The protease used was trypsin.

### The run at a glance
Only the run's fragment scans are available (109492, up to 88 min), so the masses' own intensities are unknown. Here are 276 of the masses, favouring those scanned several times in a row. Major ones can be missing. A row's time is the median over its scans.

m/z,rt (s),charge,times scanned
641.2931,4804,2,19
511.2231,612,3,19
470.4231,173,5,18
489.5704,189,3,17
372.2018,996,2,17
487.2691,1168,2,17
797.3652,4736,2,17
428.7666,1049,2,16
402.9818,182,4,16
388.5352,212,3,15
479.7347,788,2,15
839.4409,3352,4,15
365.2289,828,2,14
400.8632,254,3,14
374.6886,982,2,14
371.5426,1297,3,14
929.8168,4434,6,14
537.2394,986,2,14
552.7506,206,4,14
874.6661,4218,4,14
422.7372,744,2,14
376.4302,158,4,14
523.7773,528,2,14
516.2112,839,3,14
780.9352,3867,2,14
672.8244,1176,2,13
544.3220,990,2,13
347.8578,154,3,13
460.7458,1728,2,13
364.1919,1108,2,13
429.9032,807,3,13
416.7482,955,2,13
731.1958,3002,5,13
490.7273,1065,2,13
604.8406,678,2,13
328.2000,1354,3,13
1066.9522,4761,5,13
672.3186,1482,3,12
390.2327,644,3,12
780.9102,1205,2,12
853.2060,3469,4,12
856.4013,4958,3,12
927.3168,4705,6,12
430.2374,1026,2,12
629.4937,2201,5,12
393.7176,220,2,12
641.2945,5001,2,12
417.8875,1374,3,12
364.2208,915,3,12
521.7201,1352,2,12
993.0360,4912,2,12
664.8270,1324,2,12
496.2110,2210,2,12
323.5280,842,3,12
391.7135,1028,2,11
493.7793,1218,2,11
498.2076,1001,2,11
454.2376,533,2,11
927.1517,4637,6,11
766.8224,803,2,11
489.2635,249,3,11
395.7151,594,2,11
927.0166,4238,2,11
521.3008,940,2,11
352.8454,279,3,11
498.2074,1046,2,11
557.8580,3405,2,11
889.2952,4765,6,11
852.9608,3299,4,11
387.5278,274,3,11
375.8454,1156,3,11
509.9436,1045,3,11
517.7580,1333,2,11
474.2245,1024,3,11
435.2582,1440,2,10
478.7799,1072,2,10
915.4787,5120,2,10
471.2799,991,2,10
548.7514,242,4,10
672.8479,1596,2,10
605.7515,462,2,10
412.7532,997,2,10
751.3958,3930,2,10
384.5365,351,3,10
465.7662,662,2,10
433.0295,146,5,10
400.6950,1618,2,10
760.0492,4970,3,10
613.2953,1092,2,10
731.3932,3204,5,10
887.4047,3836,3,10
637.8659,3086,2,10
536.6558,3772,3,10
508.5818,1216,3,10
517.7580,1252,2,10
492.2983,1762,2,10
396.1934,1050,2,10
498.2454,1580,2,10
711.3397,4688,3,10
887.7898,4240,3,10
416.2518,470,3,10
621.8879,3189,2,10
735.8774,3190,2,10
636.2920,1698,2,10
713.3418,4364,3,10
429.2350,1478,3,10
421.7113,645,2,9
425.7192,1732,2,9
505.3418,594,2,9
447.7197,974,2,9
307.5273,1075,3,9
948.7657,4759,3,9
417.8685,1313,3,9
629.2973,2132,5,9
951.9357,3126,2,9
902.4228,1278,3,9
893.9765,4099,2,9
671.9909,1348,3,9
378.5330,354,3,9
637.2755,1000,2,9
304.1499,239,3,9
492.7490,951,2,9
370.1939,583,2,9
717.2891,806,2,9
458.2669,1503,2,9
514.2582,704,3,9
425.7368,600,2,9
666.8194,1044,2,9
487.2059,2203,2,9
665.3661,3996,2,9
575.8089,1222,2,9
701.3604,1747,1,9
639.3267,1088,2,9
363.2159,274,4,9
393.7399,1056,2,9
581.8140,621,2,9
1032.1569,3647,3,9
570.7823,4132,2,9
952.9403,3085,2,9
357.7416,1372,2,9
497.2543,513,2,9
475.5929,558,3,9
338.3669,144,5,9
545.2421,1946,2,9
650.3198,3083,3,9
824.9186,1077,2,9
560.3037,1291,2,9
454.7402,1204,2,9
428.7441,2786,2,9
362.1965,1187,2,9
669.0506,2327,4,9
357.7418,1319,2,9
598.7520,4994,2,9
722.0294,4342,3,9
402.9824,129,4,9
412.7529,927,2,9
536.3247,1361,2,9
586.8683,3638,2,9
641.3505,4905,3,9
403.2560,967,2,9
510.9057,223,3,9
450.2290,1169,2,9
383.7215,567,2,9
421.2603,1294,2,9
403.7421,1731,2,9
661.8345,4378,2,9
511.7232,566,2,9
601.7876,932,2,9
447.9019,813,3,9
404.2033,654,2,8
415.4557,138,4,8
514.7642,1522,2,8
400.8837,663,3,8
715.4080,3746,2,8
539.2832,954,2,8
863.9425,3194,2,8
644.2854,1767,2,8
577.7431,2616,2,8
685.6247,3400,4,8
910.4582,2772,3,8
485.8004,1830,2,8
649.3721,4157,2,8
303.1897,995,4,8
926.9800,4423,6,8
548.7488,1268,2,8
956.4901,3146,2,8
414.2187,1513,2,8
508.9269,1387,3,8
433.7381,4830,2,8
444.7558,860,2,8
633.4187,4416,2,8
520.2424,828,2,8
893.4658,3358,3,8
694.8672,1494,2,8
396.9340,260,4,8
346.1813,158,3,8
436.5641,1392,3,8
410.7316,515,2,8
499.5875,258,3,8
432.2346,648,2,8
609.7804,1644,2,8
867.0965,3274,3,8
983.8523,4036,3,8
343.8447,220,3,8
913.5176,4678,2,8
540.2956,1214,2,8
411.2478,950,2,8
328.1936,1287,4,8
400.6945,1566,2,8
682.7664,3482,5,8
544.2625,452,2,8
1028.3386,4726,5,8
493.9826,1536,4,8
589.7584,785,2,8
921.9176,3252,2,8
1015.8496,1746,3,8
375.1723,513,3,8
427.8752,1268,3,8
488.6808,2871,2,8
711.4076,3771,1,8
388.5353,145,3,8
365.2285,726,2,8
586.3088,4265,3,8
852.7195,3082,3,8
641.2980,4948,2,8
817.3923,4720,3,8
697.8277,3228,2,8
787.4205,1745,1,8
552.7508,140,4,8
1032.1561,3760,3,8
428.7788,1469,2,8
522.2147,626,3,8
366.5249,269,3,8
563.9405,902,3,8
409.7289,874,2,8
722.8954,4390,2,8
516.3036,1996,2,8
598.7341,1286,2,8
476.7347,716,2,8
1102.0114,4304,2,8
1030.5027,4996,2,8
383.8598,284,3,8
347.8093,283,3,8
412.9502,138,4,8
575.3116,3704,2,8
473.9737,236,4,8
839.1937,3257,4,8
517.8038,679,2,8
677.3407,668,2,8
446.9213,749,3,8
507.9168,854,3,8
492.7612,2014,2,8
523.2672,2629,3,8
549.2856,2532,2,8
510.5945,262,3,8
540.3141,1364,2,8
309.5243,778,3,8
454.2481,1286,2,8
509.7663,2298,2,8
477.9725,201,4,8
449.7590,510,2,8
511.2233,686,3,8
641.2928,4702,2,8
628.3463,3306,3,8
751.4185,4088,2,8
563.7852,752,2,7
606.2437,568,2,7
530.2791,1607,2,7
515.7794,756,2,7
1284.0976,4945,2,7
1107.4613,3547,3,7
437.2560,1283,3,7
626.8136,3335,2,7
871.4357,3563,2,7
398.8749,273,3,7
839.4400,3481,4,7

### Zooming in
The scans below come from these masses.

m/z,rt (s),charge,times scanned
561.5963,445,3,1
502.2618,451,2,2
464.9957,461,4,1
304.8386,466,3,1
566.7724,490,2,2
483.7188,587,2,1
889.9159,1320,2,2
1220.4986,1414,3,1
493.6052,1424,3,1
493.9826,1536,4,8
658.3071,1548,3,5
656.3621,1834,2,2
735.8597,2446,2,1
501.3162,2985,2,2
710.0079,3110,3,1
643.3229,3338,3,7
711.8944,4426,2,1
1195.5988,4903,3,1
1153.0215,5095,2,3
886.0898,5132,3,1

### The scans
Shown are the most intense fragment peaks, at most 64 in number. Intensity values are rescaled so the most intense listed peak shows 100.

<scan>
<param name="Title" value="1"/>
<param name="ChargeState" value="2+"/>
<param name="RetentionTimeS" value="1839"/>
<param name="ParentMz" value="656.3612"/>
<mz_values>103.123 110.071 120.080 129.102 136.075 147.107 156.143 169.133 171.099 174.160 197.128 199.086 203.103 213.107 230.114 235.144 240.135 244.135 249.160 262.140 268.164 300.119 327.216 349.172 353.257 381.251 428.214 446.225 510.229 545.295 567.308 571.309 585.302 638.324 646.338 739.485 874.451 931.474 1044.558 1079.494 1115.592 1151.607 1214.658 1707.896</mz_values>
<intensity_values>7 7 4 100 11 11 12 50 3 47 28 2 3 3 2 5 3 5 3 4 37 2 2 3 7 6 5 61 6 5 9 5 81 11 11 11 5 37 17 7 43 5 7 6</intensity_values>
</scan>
Peak assignments: y2 at 262.140, y3 at 349.172, y4 at 446.225, y5 at 545.295, y6 at 646.338, y8 at 874.451, y9 at 931.474, y10 at 1044.558, y11 at 1115.592, y12 at 1214.658, b2 at 197.128, b3 at 268.164, b4 at 381.251, b6 at 567.308, y1-H2O at 129.102, y4-H2O at 428.214, a2 at 169.133, a4 at 353.257, int PSD at 300.119
What it could be:
* PVALGEVTVPSDK 99%

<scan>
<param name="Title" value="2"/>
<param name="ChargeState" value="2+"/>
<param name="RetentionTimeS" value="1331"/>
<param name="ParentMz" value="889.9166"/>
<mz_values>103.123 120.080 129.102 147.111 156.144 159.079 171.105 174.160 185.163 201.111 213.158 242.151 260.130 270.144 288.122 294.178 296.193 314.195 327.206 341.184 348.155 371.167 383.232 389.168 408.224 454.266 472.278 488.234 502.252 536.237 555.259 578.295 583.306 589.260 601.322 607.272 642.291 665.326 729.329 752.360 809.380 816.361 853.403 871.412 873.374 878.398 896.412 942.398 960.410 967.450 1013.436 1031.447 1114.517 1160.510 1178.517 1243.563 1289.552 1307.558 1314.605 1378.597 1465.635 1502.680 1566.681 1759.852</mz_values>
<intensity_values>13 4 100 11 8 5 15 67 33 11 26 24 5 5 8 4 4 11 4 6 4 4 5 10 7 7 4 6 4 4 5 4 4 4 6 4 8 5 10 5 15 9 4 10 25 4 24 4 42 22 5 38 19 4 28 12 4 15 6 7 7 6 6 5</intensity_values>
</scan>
Peak assignments: no assignments
What it could be: not identified

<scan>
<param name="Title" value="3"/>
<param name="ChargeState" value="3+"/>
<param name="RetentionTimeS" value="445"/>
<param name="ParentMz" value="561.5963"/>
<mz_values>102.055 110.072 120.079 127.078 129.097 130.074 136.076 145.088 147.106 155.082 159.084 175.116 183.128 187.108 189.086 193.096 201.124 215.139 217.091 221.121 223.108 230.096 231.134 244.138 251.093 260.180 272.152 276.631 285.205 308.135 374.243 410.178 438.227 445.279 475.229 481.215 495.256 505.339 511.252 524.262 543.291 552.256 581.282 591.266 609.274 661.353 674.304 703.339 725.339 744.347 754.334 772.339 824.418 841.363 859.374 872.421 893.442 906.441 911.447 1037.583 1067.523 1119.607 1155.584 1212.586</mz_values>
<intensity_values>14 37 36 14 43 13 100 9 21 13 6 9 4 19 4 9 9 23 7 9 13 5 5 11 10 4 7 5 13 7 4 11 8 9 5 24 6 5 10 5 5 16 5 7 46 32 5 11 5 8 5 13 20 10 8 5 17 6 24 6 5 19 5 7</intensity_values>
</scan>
Peak assignments: y3 at 374.243, y4 at 445.279, y6 at 661.353, y7 at 824.418, y8 at 911.447, b4 at 410.178, b5 at 481.215, b6 at 552.256, b6 2+ at 276.631, b7 at 609.274, b8 at 772.339, b9 at 859.374, y8-H2O at 893.442, b7-H2O at 591.266, b8-H2O at 754.334, b9-H2O at 841.363, a6 at 524.262, a7 at 581.282, a8 at 744.347, imm. H at 110.072, imm. Y at 136.076
What it could be:
* HSGQAAGYSYTDANIK 99%

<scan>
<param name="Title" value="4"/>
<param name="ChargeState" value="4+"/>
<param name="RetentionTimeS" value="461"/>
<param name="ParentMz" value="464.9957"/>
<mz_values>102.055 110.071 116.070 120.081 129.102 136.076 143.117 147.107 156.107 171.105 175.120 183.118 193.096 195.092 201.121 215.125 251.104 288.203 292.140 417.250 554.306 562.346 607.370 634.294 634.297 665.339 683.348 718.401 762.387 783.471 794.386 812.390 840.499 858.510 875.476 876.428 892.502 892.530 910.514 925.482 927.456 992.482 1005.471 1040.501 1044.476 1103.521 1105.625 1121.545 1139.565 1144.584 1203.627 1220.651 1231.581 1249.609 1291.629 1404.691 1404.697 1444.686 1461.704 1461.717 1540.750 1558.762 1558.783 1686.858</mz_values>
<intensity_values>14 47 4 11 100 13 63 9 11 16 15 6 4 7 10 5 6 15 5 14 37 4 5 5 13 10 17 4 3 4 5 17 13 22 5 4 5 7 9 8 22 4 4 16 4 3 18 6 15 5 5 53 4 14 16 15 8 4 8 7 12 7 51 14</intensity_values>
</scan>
Peak assignments: y1 at 175.120, y2 at 288.203, y3 at 417.250, y4 at 554.306, y5 at 683.348, y6 at 812.390, y7 at 925.482, y8 at 1040.501, y9 at 1139.565, y11 at 1404.691, y12 at 1461.704, y13 at 1558.762, y14 at 1686.858, b7 at 718.401, y5-H2O at 665.339, y6-H2O at 794.386, y10-H2O at 1249.609, y12-NH3 at 1444.686, y13-H2O at 1540.750, a2 at 143.117, int PGH at 292.140, int PGHQVD at 634.294, imm. E at 102.055, imm. H at 110.071
What it could be:
* GLKPGHQVDLEEHEIR 99%

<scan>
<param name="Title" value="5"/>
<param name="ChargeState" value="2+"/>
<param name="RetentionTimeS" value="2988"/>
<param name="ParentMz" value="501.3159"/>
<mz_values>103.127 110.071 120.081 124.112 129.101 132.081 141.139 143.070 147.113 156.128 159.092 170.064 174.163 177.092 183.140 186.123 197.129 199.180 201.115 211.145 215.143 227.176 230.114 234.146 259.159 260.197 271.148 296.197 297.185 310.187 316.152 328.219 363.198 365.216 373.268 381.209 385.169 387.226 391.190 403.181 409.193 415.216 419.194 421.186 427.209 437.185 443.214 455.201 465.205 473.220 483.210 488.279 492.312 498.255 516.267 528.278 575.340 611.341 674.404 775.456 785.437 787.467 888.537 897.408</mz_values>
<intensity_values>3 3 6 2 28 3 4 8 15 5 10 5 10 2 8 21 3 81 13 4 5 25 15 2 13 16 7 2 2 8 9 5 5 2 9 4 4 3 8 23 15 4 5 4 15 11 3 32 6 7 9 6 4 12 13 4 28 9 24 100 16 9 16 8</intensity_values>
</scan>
Peak assignments: y1 at 147.113, y2 at 260.197, y5 at 575.340, y6 at 674.404, y7 at 775.456, y8 at 888.537, b2 at 227.176, b3 at 328.219, y1-H2O at 129.101, b6-H2O at 611.341, a2 at 199.180, prec-H2O 2+ at 492.312, int SDI at 316.152, int TVSD at 403.181, int VSDI at 415.216
What it could be:
* LLTVSDIIK 99%

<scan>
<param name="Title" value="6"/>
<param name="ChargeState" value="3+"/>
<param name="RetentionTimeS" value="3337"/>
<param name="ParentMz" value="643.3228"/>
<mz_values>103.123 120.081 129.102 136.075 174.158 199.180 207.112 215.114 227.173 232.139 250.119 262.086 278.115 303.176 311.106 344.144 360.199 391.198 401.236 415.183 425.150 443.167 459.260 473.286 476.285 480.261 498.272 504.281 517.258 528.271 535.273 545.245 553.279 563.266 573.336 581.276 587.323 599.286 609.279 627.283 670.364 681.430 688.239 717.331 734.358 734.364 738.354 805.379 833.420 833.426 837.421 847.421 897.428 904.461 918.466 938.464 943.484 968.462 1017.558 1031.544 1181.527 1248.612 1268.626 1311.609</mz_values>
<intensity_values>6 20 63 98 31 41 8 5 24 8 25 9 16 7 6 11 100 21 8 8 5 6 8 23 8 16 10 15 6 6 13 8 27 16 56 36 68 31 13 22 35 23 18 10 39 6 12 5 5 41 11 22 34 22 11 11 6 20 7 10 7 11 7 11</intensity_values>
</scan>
Peak assignments: y2 at 232.139, y3 at 303.176, y4 at 360.199, y5 at 473.286, y6 at 587.323, y7 at 734.364, y8 at 897.428, y9 at 968.462, y12 at 1311.609, b2 at 227.173, b4 at 504.281, b7 at 847.421, b9 at 1031.544, y2-NH3 at 215.114, y7-CH4SO at 670.364, y7-NH3 at 717.331, y8-CH4SO at 833.426, y9-CH4SO at 904.461, b8-NH3 at 943.484, a2 at 199.180, a4 at 476.285, int IDD at 344.144, int LNY at 391.198, int DDLA at 415.183, int YM[Oxidation]N at 425.150, imm. Y at 136.075
What it could be:
* ILNYIDDLAYM[Oxidation]NIGAGR 99%

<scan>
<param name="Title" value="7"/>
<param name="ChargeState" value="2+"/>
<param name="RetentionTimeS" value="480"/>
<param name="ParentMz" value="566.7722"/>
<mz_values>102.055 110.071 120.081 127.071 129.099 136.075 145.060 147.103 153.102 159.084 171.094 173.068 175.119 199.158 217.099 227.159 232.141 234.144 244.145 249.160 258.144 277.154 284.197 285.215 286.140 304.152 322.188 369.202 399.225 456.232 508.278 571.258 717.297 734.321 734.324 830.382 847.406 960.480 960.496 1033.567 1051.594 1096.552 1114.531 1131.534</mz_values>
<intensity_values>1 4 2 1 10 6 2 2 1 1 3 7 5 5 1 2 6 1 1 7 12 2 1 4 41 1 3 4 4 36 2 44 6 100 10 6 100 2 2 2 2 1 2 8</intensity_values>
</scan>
Peak assignments: y1 at 175.119, y2 at 232.141, y3 at 369.202, y4 at 456.232, y5 at 571.258, y6 at 734.321, y7 at 847.406, y8 at 960.496, b3 at 286.140, b4 at 399.225, y6-NH3 at 717.297, y7-NH3 at 830.382, a2 at 145.060, a3 at 258.144, int LY-CO at 249.160, int LY at 277.154, int GIL at 284.197, imm. H at 110.071, imm. Y at 136.075
What it could be:
* DGILYDSHGR 99%

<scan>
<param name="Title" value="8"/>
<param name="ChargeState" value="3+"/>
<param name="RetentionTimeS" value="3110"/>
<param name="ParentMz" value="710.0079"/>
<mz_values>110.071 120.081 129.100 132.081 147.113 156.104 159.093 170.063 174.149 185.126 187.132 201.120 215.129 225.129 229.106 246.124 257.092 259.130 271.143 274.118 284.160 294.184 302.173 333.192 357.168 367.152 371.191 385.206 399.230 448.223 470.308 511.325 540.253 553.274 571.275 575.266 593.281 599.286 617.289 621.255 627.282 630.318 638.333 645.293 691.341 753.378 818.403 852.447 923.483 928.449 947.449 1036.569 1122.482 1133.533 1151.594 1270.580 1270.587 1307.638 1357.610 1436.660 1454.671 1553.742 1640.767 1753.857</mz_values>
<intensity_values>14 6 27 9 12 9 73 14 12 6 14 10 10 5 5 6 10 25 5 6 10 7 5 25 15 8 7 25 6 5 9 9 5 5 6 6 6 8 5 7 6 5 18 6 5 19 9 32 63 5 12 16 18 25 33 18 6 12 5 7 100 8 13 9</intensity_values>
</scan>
Peak assignments: y1 at 147.113, y2 at 333.192, y3 at 448.223, y6 at 818.403, y7 at 947.449, y8 at 1133.533, y9 at 1270.587, y10 at 1357.610, y11 at 1454.671, y12 at 1553.742, y13 at 1640.767, y14 at 1753.857, b2 at 274.118, y9-NH3 2+ at 627.282, y11-H2O at 1436.660, a2 at 246.124, int SVP at 284.160, int STI at 302.173, int ELQ at 371.191, imm. H at 110.071, imm. W at 159.093
What it could be:
* WSTISVPSHWELQEDWK 99%
Likely co-fragmented peptide: LGVDIAVDSTGVFK, 2+, precursor 710.89. Ions: y2 at 294.184, b4 at 385.206, y7 at 753.378, y8 at 852.447, y9 at 923.483, y10 at 1036.569, y11 at 1151.594

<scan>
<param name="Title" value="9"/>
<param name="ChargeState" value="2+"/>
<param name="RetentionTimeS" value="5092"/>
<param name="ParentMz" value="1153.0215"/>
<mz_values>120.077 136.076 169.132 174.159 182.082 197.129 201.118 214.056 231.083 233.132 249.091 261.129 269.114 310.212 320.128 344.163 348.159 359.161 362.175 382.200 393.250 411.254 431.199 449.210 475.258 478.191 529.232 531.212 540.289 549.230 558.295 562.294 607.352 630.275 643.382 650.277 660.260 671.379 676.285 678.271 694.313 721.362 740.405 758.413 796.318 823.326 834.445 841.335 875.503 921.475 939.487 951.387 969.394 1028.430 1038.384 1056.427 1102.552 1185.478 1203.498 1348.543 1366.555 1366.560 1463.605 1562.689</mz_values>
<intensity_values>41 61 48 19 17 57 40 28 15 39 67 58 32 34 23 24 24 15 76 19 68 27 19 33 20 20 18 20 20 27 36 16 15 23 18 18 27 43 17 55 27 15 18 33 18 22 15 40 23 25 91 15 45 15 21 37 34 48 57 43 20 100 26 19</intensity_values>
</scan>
Peak assignments: y1 at 182.082, y2 at 269.114, y3 at 382.200, y4 at 529.232, y5 at 630.275, y8 at 939.487, y9 at 1102.552, b3 at 320.128, b5 at 478.191, b6 at 549.230, b7 at 678.271, b8 at 841.335, b9 at 969.394, b10 at 1056.427, b11 at 1203.498, b12 at 1366.560, b13 at 1463.605, b14 at 1562.689, y8-H2O at 921.475, b6-H2O at 531.212, b7-H2O at 660.260, b8-H2O at 823.326, b9-H2O at 951.387, b11-H2O at 1185.478, b12-H2O at 1348.543, a7 at 650.277, a10 at 1028.430, int PV-CO at 169.132, int PV at 197.129, int M[Oxidation]L-CO at 233.132, int TM[Oxidation] at 249.091, int M[Oxidation]L at 261.129, int PVL at 310.212, int LTM[Oxidation]-H2O at 344.163, int M[Oxidation]LS at 348.159, int LTM[Oxidation] at 362.175, int TM[Oxidation]LS at 449.210, int LTM[Oxidation]L at 475.258, int PVLTM[Oxidation] at 558.295, int PVLTM[Oxidation]L at 671.379, imm. Y at 136.076
What it could be:
* FGDSAAEYQSFYPVLTM[Oxidation]LSY 99%

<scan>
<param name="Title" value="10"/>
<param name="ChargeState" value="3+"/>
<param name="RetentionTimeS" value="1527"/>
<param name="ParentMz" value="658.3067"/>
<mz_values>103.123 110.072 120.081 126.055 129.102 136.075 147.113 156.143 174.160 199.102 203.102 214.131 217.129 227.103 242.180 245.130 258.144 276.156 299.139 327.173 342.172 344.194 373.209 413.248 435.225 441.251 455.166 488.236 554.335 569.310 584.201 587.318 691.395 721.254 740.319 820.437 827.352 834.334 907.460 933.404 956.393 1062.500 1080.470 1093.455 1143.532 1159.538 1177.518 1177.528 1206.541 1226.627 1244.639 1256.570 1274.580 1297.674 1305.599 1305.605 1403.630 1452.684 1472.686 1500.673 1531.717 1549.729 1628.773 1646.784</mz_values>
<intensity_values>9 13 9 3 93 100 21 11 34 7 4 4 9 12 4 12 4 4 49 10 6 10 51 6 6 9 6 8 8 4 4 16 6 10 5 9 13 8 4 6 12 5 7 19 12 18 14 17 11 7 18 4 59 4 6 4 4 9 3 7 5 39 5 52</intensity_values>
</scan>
Peak assignments: y1 at 147.113, y2 at 276.156, y3 at 373.209, y4 at 488.236, y6 at 740.319, y7 at 827.352, y8 at 956.393, y9 at 1093.455, y10 at 1206.541, y11 at 1305.605, y12 at 1452.684, y13 at 1549.729, y14 at 1646.784, y1-H2O at 129.102, y2-H2O at 258.144, y13-H2O at 1531.717, y14-H2O at 1628.773, a2 at 299.139, int PE at 227.103, int PF at 245.130, int PFV at 344.194, int PPFV at 441.251, int PPFVL at 554.335, int PPFVLH at 691.395, imm. H at 110.072, imm. F at 120.081, imm. Y at 136.075
What it could be:
* YYPPFVLHESHDDPEK 99%

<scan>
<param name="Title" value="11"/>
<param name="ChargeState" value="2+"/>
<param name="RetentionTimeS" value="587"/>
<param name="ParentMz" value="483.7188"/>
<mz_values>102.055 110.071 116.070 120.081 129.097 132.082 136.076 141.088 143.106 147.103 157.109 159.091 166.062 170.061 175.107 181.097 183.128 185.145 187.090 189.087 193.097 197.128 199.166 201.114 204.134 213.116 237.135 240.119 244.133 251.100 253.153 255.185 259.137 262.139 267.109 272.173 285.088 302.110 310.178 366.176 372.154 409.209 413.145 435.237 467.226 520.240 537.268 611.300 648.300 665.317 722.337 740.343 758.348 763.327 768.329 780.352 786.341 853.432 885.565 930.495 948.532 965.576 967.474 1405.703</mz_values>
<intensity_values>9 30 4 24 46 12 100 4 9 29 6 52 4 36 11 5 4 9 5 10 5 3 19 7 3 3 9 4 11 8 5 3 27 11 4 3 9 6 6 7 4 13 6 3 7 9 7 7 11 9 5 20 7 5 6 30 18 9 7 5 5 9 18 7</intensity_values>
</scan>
Peak assignments: y2 at 262.139, y3 at 409.209, y4 at 537.268, y5 at 665.317, y6 at 780.352, b2 at 302.110, y2-H2O at 244.133, y4-NH3 at 520.240, y5-NH3 at 648.300, y6-NH3 at 763.327, b3-NH3 at 413.145, imm. F at 120.081, imm. W at 159.091
What it could be:
* WDQQFDK 99%

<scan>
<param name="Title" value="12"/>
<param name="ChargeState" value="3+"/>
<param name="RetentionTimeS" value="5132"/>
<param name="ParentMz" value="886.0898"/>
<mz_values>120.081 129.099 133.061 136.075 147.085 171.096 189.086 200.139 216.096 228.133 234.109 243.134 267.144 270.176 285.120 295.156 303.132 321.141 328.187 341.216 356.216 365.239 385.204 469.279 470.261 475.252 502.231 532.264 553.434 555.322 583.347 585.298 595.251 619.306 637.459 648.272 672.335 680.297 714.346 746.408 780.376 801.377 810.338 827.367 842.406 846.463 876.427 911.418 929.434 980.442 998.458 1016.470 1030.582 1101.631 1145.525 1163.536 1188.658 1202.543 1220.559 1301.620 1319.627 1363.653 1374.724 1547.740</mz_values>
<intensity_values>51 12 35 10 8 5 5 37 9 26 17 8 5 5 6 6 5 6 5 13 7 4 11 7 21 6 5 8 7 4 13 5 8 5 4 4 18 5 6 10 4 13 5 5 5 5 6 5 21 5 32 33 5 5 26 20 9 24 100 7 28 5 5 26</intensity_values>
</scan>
Peak assignments: y1 at 133.061, y2 at 234.109, y3 at 321.141, y12 at 1363.653, b2 at 228.133, b3 at 341.216, b4 at 470.261, b5 at 583.347, b6 at 746.408, y2-H2O at 216.096, y3-H2O at 303.132, a2 at 200.139, int IIE at 356.216, imm. F at 120.081, imm. Y at 136.075
What it could be:
* NIIELYFDNGNVVSTNTFFFSTN 90%

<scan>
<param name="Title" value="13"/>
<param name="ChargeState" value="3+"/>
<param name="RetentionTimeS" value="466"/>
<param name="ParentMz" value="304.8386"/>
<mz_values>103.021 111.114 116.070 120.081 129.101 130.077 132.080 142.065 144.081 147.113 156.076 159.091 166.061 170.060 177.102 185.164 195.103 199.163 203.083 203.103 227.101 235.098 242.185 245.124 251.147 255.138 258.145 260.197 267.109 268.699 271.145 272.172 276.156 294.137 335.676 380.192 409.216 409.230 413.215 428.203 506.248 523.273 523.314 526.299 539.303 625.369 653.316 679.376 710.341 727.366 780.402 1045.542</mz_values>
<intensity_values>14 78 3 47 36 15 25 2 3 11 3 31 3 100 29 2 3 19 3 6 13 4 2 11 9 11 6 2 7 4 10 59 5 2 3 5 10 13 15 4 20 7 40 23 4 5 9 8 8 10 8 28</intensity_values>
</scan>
Peak assignments: y1 at 147.113, y3 at 413.215, y4 at 526.299, b2 at 258.145, y1-H2O at 129.101, y4-NH3 2+ at 255.138
What it could be:
* KEQLEHK at M+1 45%
* other 55%

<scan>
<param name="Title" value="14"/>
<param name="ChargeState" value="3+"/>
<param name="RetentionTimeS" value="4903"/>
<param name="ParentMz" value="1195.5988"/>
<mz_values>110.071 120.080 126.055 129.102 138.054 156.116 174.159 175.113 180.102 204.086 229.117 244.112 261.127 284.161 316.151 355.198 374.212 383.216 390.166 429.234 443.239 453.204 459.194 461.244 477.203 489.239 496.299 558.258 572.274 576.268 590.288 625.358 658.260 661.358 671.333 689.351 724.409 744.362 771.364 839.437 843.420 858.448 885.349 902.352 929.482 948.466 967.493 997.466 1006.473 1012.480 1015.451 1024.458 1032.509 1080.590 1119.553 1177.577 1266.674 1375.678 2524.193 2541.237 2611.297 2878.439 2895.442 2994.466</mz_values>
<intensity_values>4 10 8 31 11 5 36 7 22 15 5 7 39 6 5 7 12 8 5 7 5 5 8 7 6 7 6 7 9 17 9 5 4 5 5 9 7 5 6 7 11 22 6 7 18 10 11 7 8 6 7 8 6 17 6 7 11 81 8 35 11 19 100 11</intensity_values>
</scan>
Peak assignments: y3 at 383.216, y4 at 496.299, y6 at 724.409, y7 at 839.437, y8 at 967.493, y9 at 1080.590, y11 at 1266.674, y21 at 2541.237, y25 at 2895.442, y26 at 2994.466, b2 at 261.127, b3 at 374.212, b4 at 461.244, b5 at 590.288, b6 at 689.351, y21-NH3 at 2524.193, y25-NH3 at 2878.439, b4-H2O at 443.239, b5-H2O at 572.274, b6-CH4SO at 625.358, b6-H2O at 671.333, a6 at 661.358, int EV at 229.117, int VPS at 284.161, int SEV at 316.151, int PSVA at 355.198, int PEY at 390.166, int ISEV at 429.234, int M[Oxidation]ISE at 477.203, imm. H at 110.071, imm. F at 120.080
What it could be:
* IM[Oxidation]ISEVPSVAPEYVYFFNNTSVLQDEVLAHR at M+1 45%
* IM[Oxidation]ISEVPSVAPEYVYFFNNTSVIQDEVLAHR at M+1 45%
The I/L forms fit the peaks equally well.

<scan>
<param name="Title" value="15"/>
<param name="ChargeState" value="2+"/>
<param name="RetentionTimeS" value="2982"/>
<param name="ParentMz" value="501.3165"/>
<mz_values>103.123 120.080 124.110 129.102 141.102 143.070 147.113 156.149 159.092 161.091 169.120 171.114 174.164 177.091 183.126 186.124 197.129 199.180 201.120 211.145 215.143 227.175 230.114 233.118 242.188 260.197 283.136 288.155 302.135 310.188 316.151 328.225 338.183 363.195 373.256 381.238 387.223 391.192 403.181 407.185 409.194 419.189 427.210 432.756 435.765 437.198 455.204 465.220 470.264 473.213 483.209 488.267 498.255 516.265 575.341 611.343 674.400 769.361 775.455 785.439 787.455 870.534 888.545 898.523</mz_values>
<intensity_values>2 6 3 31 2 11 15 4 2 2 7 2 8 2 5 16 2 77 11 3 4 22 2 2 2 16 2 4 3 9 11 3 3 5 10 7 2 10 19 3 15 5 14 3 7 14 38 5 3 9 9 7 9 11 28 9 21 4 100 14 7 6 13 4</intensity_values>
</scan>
Same precursor as scan 5 and at about the same time. Shared peaks include scan 5's b2, b3, y1, y2, y5, y6, y7 and y8.
Peak assignments: y1 at 147.113, y2 at 260.197, y5 at 575.341, y6 at 674.400, y7 at 775.455, y8 at 888.545, b2 at 227.175, b3 at 328.225, y1-H2O at 129.102, y2-H2O at 242.188, y8-H2O at 870.534, y8-H2O 2+ at 435.765, b6-H2O at 611.343, a2 at 199.180, int TVS at 288.155, int VSD at 302.135, int SDI at 316.151, int TVSD at 403.181
What it could be:
* LLTVSDIIK 99%

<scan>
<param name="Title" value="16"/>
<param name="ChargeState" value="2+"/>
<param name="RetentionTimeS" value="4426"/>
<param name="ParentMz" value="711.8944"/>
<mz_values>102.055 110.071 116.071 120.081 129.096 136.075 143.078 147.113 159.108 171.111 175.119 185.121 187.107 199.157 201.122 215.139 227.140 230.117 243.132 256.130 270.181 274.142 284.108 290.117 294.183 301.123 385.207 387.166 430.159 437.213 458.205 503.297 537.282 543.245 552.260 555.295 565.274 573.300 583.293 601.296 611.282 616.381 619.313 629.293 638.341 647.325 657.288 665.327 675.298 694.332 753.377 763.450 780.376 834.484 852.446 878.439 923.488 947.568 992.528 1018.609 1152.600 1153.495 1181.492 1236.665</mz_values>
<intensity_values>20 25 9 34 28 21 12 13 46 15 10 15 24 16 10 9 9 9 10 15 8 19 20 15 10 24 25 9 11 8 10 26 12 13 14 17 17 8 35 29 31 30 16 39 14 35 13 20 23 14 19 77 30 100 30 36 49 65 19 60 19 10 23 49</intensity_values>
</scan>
Peak assignments: y1 at 175.119, y5 at 503.297, y6 at 616.381, y7 at 763.450, y8 at 834.484, y9 at 947.568, y10 at 1018.609, y12 at 1236.665, b2 at 187.107, b3 at 274.142, b3-H2O at 256.130, b4-H2O at 387.166, b5-H2O at 458.205, int SMA at 290.117, imm. F at 120.081
What it could be:
* SVSMALAFLSLGAR 99%

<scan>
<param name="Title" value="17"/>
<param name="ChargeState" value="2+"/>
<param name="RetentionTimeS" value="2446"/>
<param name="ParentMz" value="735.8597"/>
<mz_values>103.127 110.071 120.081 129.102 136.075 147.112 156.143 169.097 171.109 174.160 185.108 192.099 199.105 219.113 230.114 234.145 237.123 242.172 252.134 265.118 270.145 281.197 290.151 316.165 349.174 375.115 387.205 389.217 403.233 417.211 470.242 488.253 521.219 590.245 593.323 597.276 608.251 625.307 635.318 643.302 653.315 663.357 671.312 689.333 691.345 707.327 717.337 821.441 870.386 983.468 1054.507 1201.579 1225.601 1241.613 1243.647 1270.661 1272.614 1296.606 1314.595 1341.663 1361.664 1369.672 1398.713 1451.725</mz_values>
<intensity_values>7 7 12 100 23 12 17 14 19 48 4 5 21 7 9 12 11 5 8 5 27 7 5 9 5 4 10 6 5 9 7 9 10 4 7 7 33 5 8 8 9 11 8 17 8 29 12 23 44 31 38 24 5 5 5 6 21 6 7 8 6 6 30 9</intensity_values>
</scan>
Peak assignments: y1 at 147.112, y2 at 234.145, y3 at 349.174, y5 at 521.219, y6 at 608.251, y7 at 707.327, y8 at 870.386, y9 at 983.468, y10 at 1054.507, y11 at 1201.579, y12 at 1272.614, y13 at 1369.672, b2 at 199.105, b3 at 270.145, b4 at 417.211, b5 at 488.253, y1-H2O at 129.102, y6-H2O at 590.245, b3-H2O at 252.134, b5-H2O at 470.242, a4 at 389.217, int PA at 169.097, int AF at 219.113, int AFA at 290.151, int PAF at 316.165, int SGDD at 375.115, int PAFA at 387.205, int AFAL at 403.233, imm. F at 120.081, imm. Y at 136.075
What it could be:
* TPAFALYVSGDDSK 99%

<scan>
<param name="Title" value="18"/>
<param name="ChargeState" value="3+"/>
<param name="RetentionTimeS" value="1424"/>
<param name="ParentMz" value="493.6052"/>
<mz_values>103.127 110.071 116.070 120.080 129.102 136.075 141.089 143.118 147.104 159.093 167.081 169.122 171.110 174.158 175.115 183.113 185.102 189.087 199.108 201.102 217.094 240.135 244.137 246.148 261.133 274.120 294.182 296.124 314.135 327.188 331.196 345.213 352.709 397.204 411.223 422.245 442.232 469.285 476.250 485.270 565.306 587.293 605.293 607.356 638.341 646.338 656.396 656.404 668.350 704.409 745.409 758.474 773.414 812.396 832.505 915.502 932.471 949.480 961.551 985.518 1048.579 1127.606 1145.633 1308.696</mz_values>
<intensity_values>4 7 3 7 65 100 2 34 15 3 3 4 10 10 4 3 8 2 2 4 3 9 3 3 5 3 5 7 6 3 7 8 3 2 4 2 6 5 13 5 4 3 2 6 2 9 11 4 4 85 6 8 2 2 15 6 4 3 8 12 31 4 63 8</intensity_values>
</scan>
Peak assignments: y5 at 607.356, y6 at 704.409, y6 2+ at 352.709, y7 at 832.505, y8 at 961.551, y9 at 1048.579, y10 at 1145.633, y11 at 1308.696, y11-NH3 2+ at 646.338, a2 at 143.118, int PSE-H2O at 296.124, int PSE at 314.135, int PSEK at 442.232, imm. Y at 136.075
What it could be:
* GIYPSEKPYVLGR 99%

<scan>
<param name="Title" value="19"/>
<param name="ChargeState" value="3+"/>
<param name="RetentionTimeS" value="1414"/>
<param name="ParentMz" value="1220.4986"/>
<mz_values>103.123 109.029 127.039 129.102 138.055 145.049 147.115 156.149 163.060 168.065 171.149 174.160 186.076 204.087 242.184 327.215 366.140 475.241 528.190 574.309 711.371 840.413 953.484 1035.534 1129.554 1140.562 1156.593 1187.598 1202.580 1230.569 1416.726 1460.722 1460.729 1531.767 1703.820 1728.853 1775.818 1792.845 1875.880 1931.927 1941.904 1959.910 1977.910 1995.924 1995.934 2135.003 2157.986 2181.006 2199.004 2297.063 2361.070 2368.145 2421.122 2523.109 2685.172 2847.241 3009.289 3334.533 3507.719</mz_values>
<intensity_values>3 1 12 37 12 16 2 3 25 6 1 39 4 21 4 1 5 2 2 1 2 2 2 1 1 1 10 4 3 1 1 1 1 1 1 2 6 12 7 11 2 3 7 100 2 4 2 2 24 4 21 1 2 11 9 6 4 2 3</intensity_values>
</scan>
Peak assignments: y3 at 475.241, y4 at 574.309, y5 at 711.371, y6 at 840.413, y9 at 1187.598, y12 at 1460.729, y13 at 1531.767, oxonium HexNAc fragment at 138.055, oxonium HexNAc-2H2O at 168.065, oxonium HexNAc-H2O at 186.076, oxonium HexNAc at 204.087, oxonium HexHexNAc at 366.140, oxonium Hex2HexNAc at 528.190, Y0 at 1792.845, Y1 at 1995.924, Y2 at 2199.004, Y3 at 2361.070, Y4 at 2523.109, Y5 at 2685.172
What it could be:
* M[Oxidation]N[Glycan:HexNAc2Hex9]ASSVSFLEHVYHR at M+2 90%

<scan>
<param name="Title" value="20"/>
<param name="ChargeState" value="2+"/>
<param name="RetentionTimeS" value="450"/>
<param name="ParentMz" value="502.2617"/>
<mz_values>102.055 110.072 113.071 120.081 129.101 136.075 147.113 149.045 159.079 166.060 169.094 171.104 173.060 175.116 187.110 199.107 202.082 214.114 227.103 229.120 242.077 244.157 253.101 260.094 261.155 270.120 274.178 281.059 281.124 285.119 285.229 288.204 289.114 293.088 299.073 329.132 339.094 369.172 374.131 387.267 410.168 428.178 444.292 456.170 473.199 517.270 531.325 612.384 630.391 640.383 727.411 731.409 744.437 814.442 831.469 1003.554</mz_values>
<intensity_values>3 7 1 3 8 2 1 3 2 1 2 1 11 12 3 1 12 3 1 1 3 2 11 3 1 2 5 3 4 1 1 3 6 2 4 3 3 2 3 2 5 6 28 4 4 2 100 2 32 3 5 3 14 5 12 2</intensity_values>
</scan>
Peak assignments: y1 at 175.116, y3 at 387.267, y4 at 444.292, y5 at 531.325, y6 at 630.391, y7 at 744.437, y8 at 831.469, b4 at 374.131, b5 at 473.199, y6-H2O at 612.384, y7-NH3 at 727.411, y8-NH3 at 814.442, b3-H2O at 242.077, b5-NH3 at 456.170, int SN at 202.082
What it could be:
* GDSNVSGIVR 99%

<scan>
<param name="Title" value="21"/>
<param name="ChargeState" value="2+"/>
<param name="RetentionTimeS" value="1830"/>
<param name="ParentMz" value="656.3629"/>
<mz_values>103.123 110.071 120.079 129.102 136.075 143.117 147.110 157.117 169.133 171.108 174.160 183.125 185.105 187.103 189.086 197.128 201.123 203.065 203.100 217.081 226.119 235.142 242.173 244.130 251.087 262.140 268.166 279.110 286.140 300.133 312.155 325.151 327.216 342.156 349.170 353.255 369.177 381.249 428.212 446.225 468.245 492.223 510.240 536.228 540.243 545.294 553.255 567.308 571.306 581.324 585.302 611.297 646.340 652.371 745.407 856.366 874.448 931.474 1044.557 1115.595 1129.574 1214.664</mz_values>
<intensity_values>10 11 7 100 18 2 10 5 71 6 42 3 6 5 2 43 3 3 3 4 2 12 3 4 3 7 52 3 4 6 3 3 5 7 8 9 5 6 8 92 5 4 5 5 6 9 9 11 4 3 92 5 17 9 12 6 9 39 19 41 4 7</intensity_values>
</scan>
Same precursor as scan 1 and at about the same time. Recurring here: scan 1's y4, y5, y6, y8, y9, y10, y11 and y12.
Peak assignments: y2 at 262.140, y3 at 349.170, y4 at 446.225, y5 at 545.294, y6 at 646.340, y7 at 745.407, y8 at 874.448, y9 at 931.474, y10 at 1044.557, y11 at 1115.595, y12 at 1214.664, b2 at 197.128, b3 at 268.166, b4 at 381.249, b6 at 567.308, y1-H2O at 129.102, y2-H2O at 244.130, y4-H2O at 428.212, a2 at 169.133, a4 at 353.255, int VT at 201.123, int SD at 203.065, int GEV at 286.140
What it could be:
* PVALGEVTVPSDK 99%

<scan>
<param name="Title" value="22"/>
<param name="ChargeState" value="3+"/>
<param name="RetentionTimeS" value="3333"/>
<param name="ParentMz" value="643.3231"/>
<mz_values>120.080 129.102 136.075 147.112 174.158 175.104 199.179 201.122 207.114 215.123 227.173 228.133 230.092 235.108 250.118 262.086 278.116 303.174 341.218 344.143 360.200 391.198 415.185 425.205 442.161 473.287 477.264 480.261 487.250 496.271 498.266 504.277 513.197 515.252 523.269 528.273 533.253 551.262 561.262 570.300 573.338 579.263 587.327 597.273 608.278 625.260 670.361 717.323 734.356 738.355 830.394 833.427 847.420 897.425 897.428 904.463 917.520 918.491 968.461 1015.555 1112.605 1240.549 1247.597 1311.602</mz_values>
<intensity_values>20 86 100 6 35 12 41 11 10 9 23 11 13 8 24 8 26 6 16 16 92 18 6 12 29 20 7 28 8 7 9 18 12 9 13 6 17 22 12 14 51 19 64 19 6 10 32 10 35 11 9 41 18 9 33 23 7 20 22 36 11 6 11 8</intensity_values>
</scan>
The same precursor as scan 6 and at about the same time. The peaks in common include scan 6's y3, y4, y5, y6, y7, y8, y9 and y12.
Peak assignments: y3 at 303.174, y4 at 360.200, y5 at 473.287, y6 at 587.327, y7 at 734.356, y8 at 897.425, y9 at 968.461, y12 at 1311.602, b2 at 227.173, b3 at 341.218, b4 at 504.277, b7 at 847.420, y6-NH3 at 570.300, y7-CH4SO at 670.361, y8-CH4SO at 833.427, y9-CH4SO at 904.463, y12-CH4SO at 1247.597, b4-NH3 at 487.250, b7-NH3 at 830.394, a2 at 199.179, int IDD at 344.143, int LNY at 391.198, int DDLA at 415.185, imm. Y at 136.075
What it could be:
* ILNYIDDLAYM[Oxidation]NIGAGR 99%

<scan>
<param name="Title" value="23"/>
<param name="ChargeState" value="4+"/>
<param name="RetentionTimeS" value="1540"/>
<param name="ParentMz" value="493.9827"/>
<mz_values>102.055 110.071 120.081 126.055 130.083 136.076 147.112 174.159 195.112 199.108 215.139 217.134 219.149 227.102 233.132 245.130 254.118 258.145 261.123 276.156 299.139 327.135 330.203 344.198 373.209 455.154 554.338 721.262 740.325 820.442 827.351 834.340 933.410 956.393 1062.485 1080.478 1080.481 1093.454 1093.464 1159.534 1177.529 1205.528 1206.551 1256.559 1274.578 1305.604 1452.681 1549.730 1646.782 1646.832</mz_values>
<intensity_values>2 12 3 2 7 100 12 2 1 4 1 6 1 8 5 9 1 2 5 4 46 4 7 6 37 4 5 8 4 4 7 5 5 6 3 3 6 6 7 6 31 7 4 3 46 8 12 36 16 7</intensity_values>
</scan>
Same neutral mass as scan 10, at another charge and at about the same time. Shared peaks include scan 10's y7, y8, y9, y10, y11, y12, y13 and y14.
Peak assignments: y1 at 147.112, y2 at 276.156, y3 at 373.209, y6 at 740.325, y7 at 827.351, y8 at 956.393, y9 at 1093.454, y10 at 1206.551, y11 at 1305.604, y12 at 1452.681, y13 at 1549.730, y14 at 1646.782, b2 at 327.135, y2-H2O at 258.145, a2 at 299.139, int PP at 195.112, int PE-CO at 199.108, int PF-CO at 217.134, int PE at 227.102, int PF at 245.130, int YP at 261.123, int PFV at 344.198, int SHDD at 455.154, int PPFVL at 554.338, imm. E at 102.055, imm. H at 110.071, imm. F at 120.081, imm. Y at 136.076
What it could be:
* YYPPFVLHESHDDPEK 99%

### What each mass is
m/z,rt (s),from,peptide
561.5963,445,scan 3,HSGQAAGYSYTDANIK
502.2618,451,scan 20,GDSNVSGIVR
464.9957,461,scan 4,GLKPGHQVDLEEHEIR
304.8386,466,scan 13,KEQLEHK at M+1 (only a guess)
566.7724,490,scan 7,DGILYDSHGR
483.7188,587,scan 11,WDQQFDK
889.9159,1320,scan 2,no label
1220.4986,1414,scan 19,M[Oxidation]N[Glycan:HexNAc2Hex9]ASSVSFLEHVYHR at M+2
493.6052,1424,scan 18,GIYPSEKPYVLGR
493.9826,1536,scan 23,YYPPFVLHESHDDPEK
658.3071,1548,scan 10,YYPPFVLHESHDDPEK
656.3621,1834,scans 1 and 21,PVALGEVTVPSDK
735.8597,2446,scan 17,TPAFALYVSGDDSK
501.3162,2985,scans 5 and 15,LLTVSDIIK
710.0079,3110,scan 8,WSTISVPSHWELQEDWK
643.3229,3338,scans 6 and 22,ILNYIDDLAYM[Oxidation]NIGAGR
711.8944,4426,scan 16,SVSMALAFLSLGAR
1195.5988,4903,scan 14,IM[Oxidation]ISEVPSVAPEYVYFFNNTSVLQDEVLAHR at M+1 (I or L uncertain)
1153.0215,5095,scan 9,FGDSAAEYQSFYPVLTM[Oxidation]LSY
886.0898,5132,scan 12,NIIELYFDNGNVVSTNTFFFSTN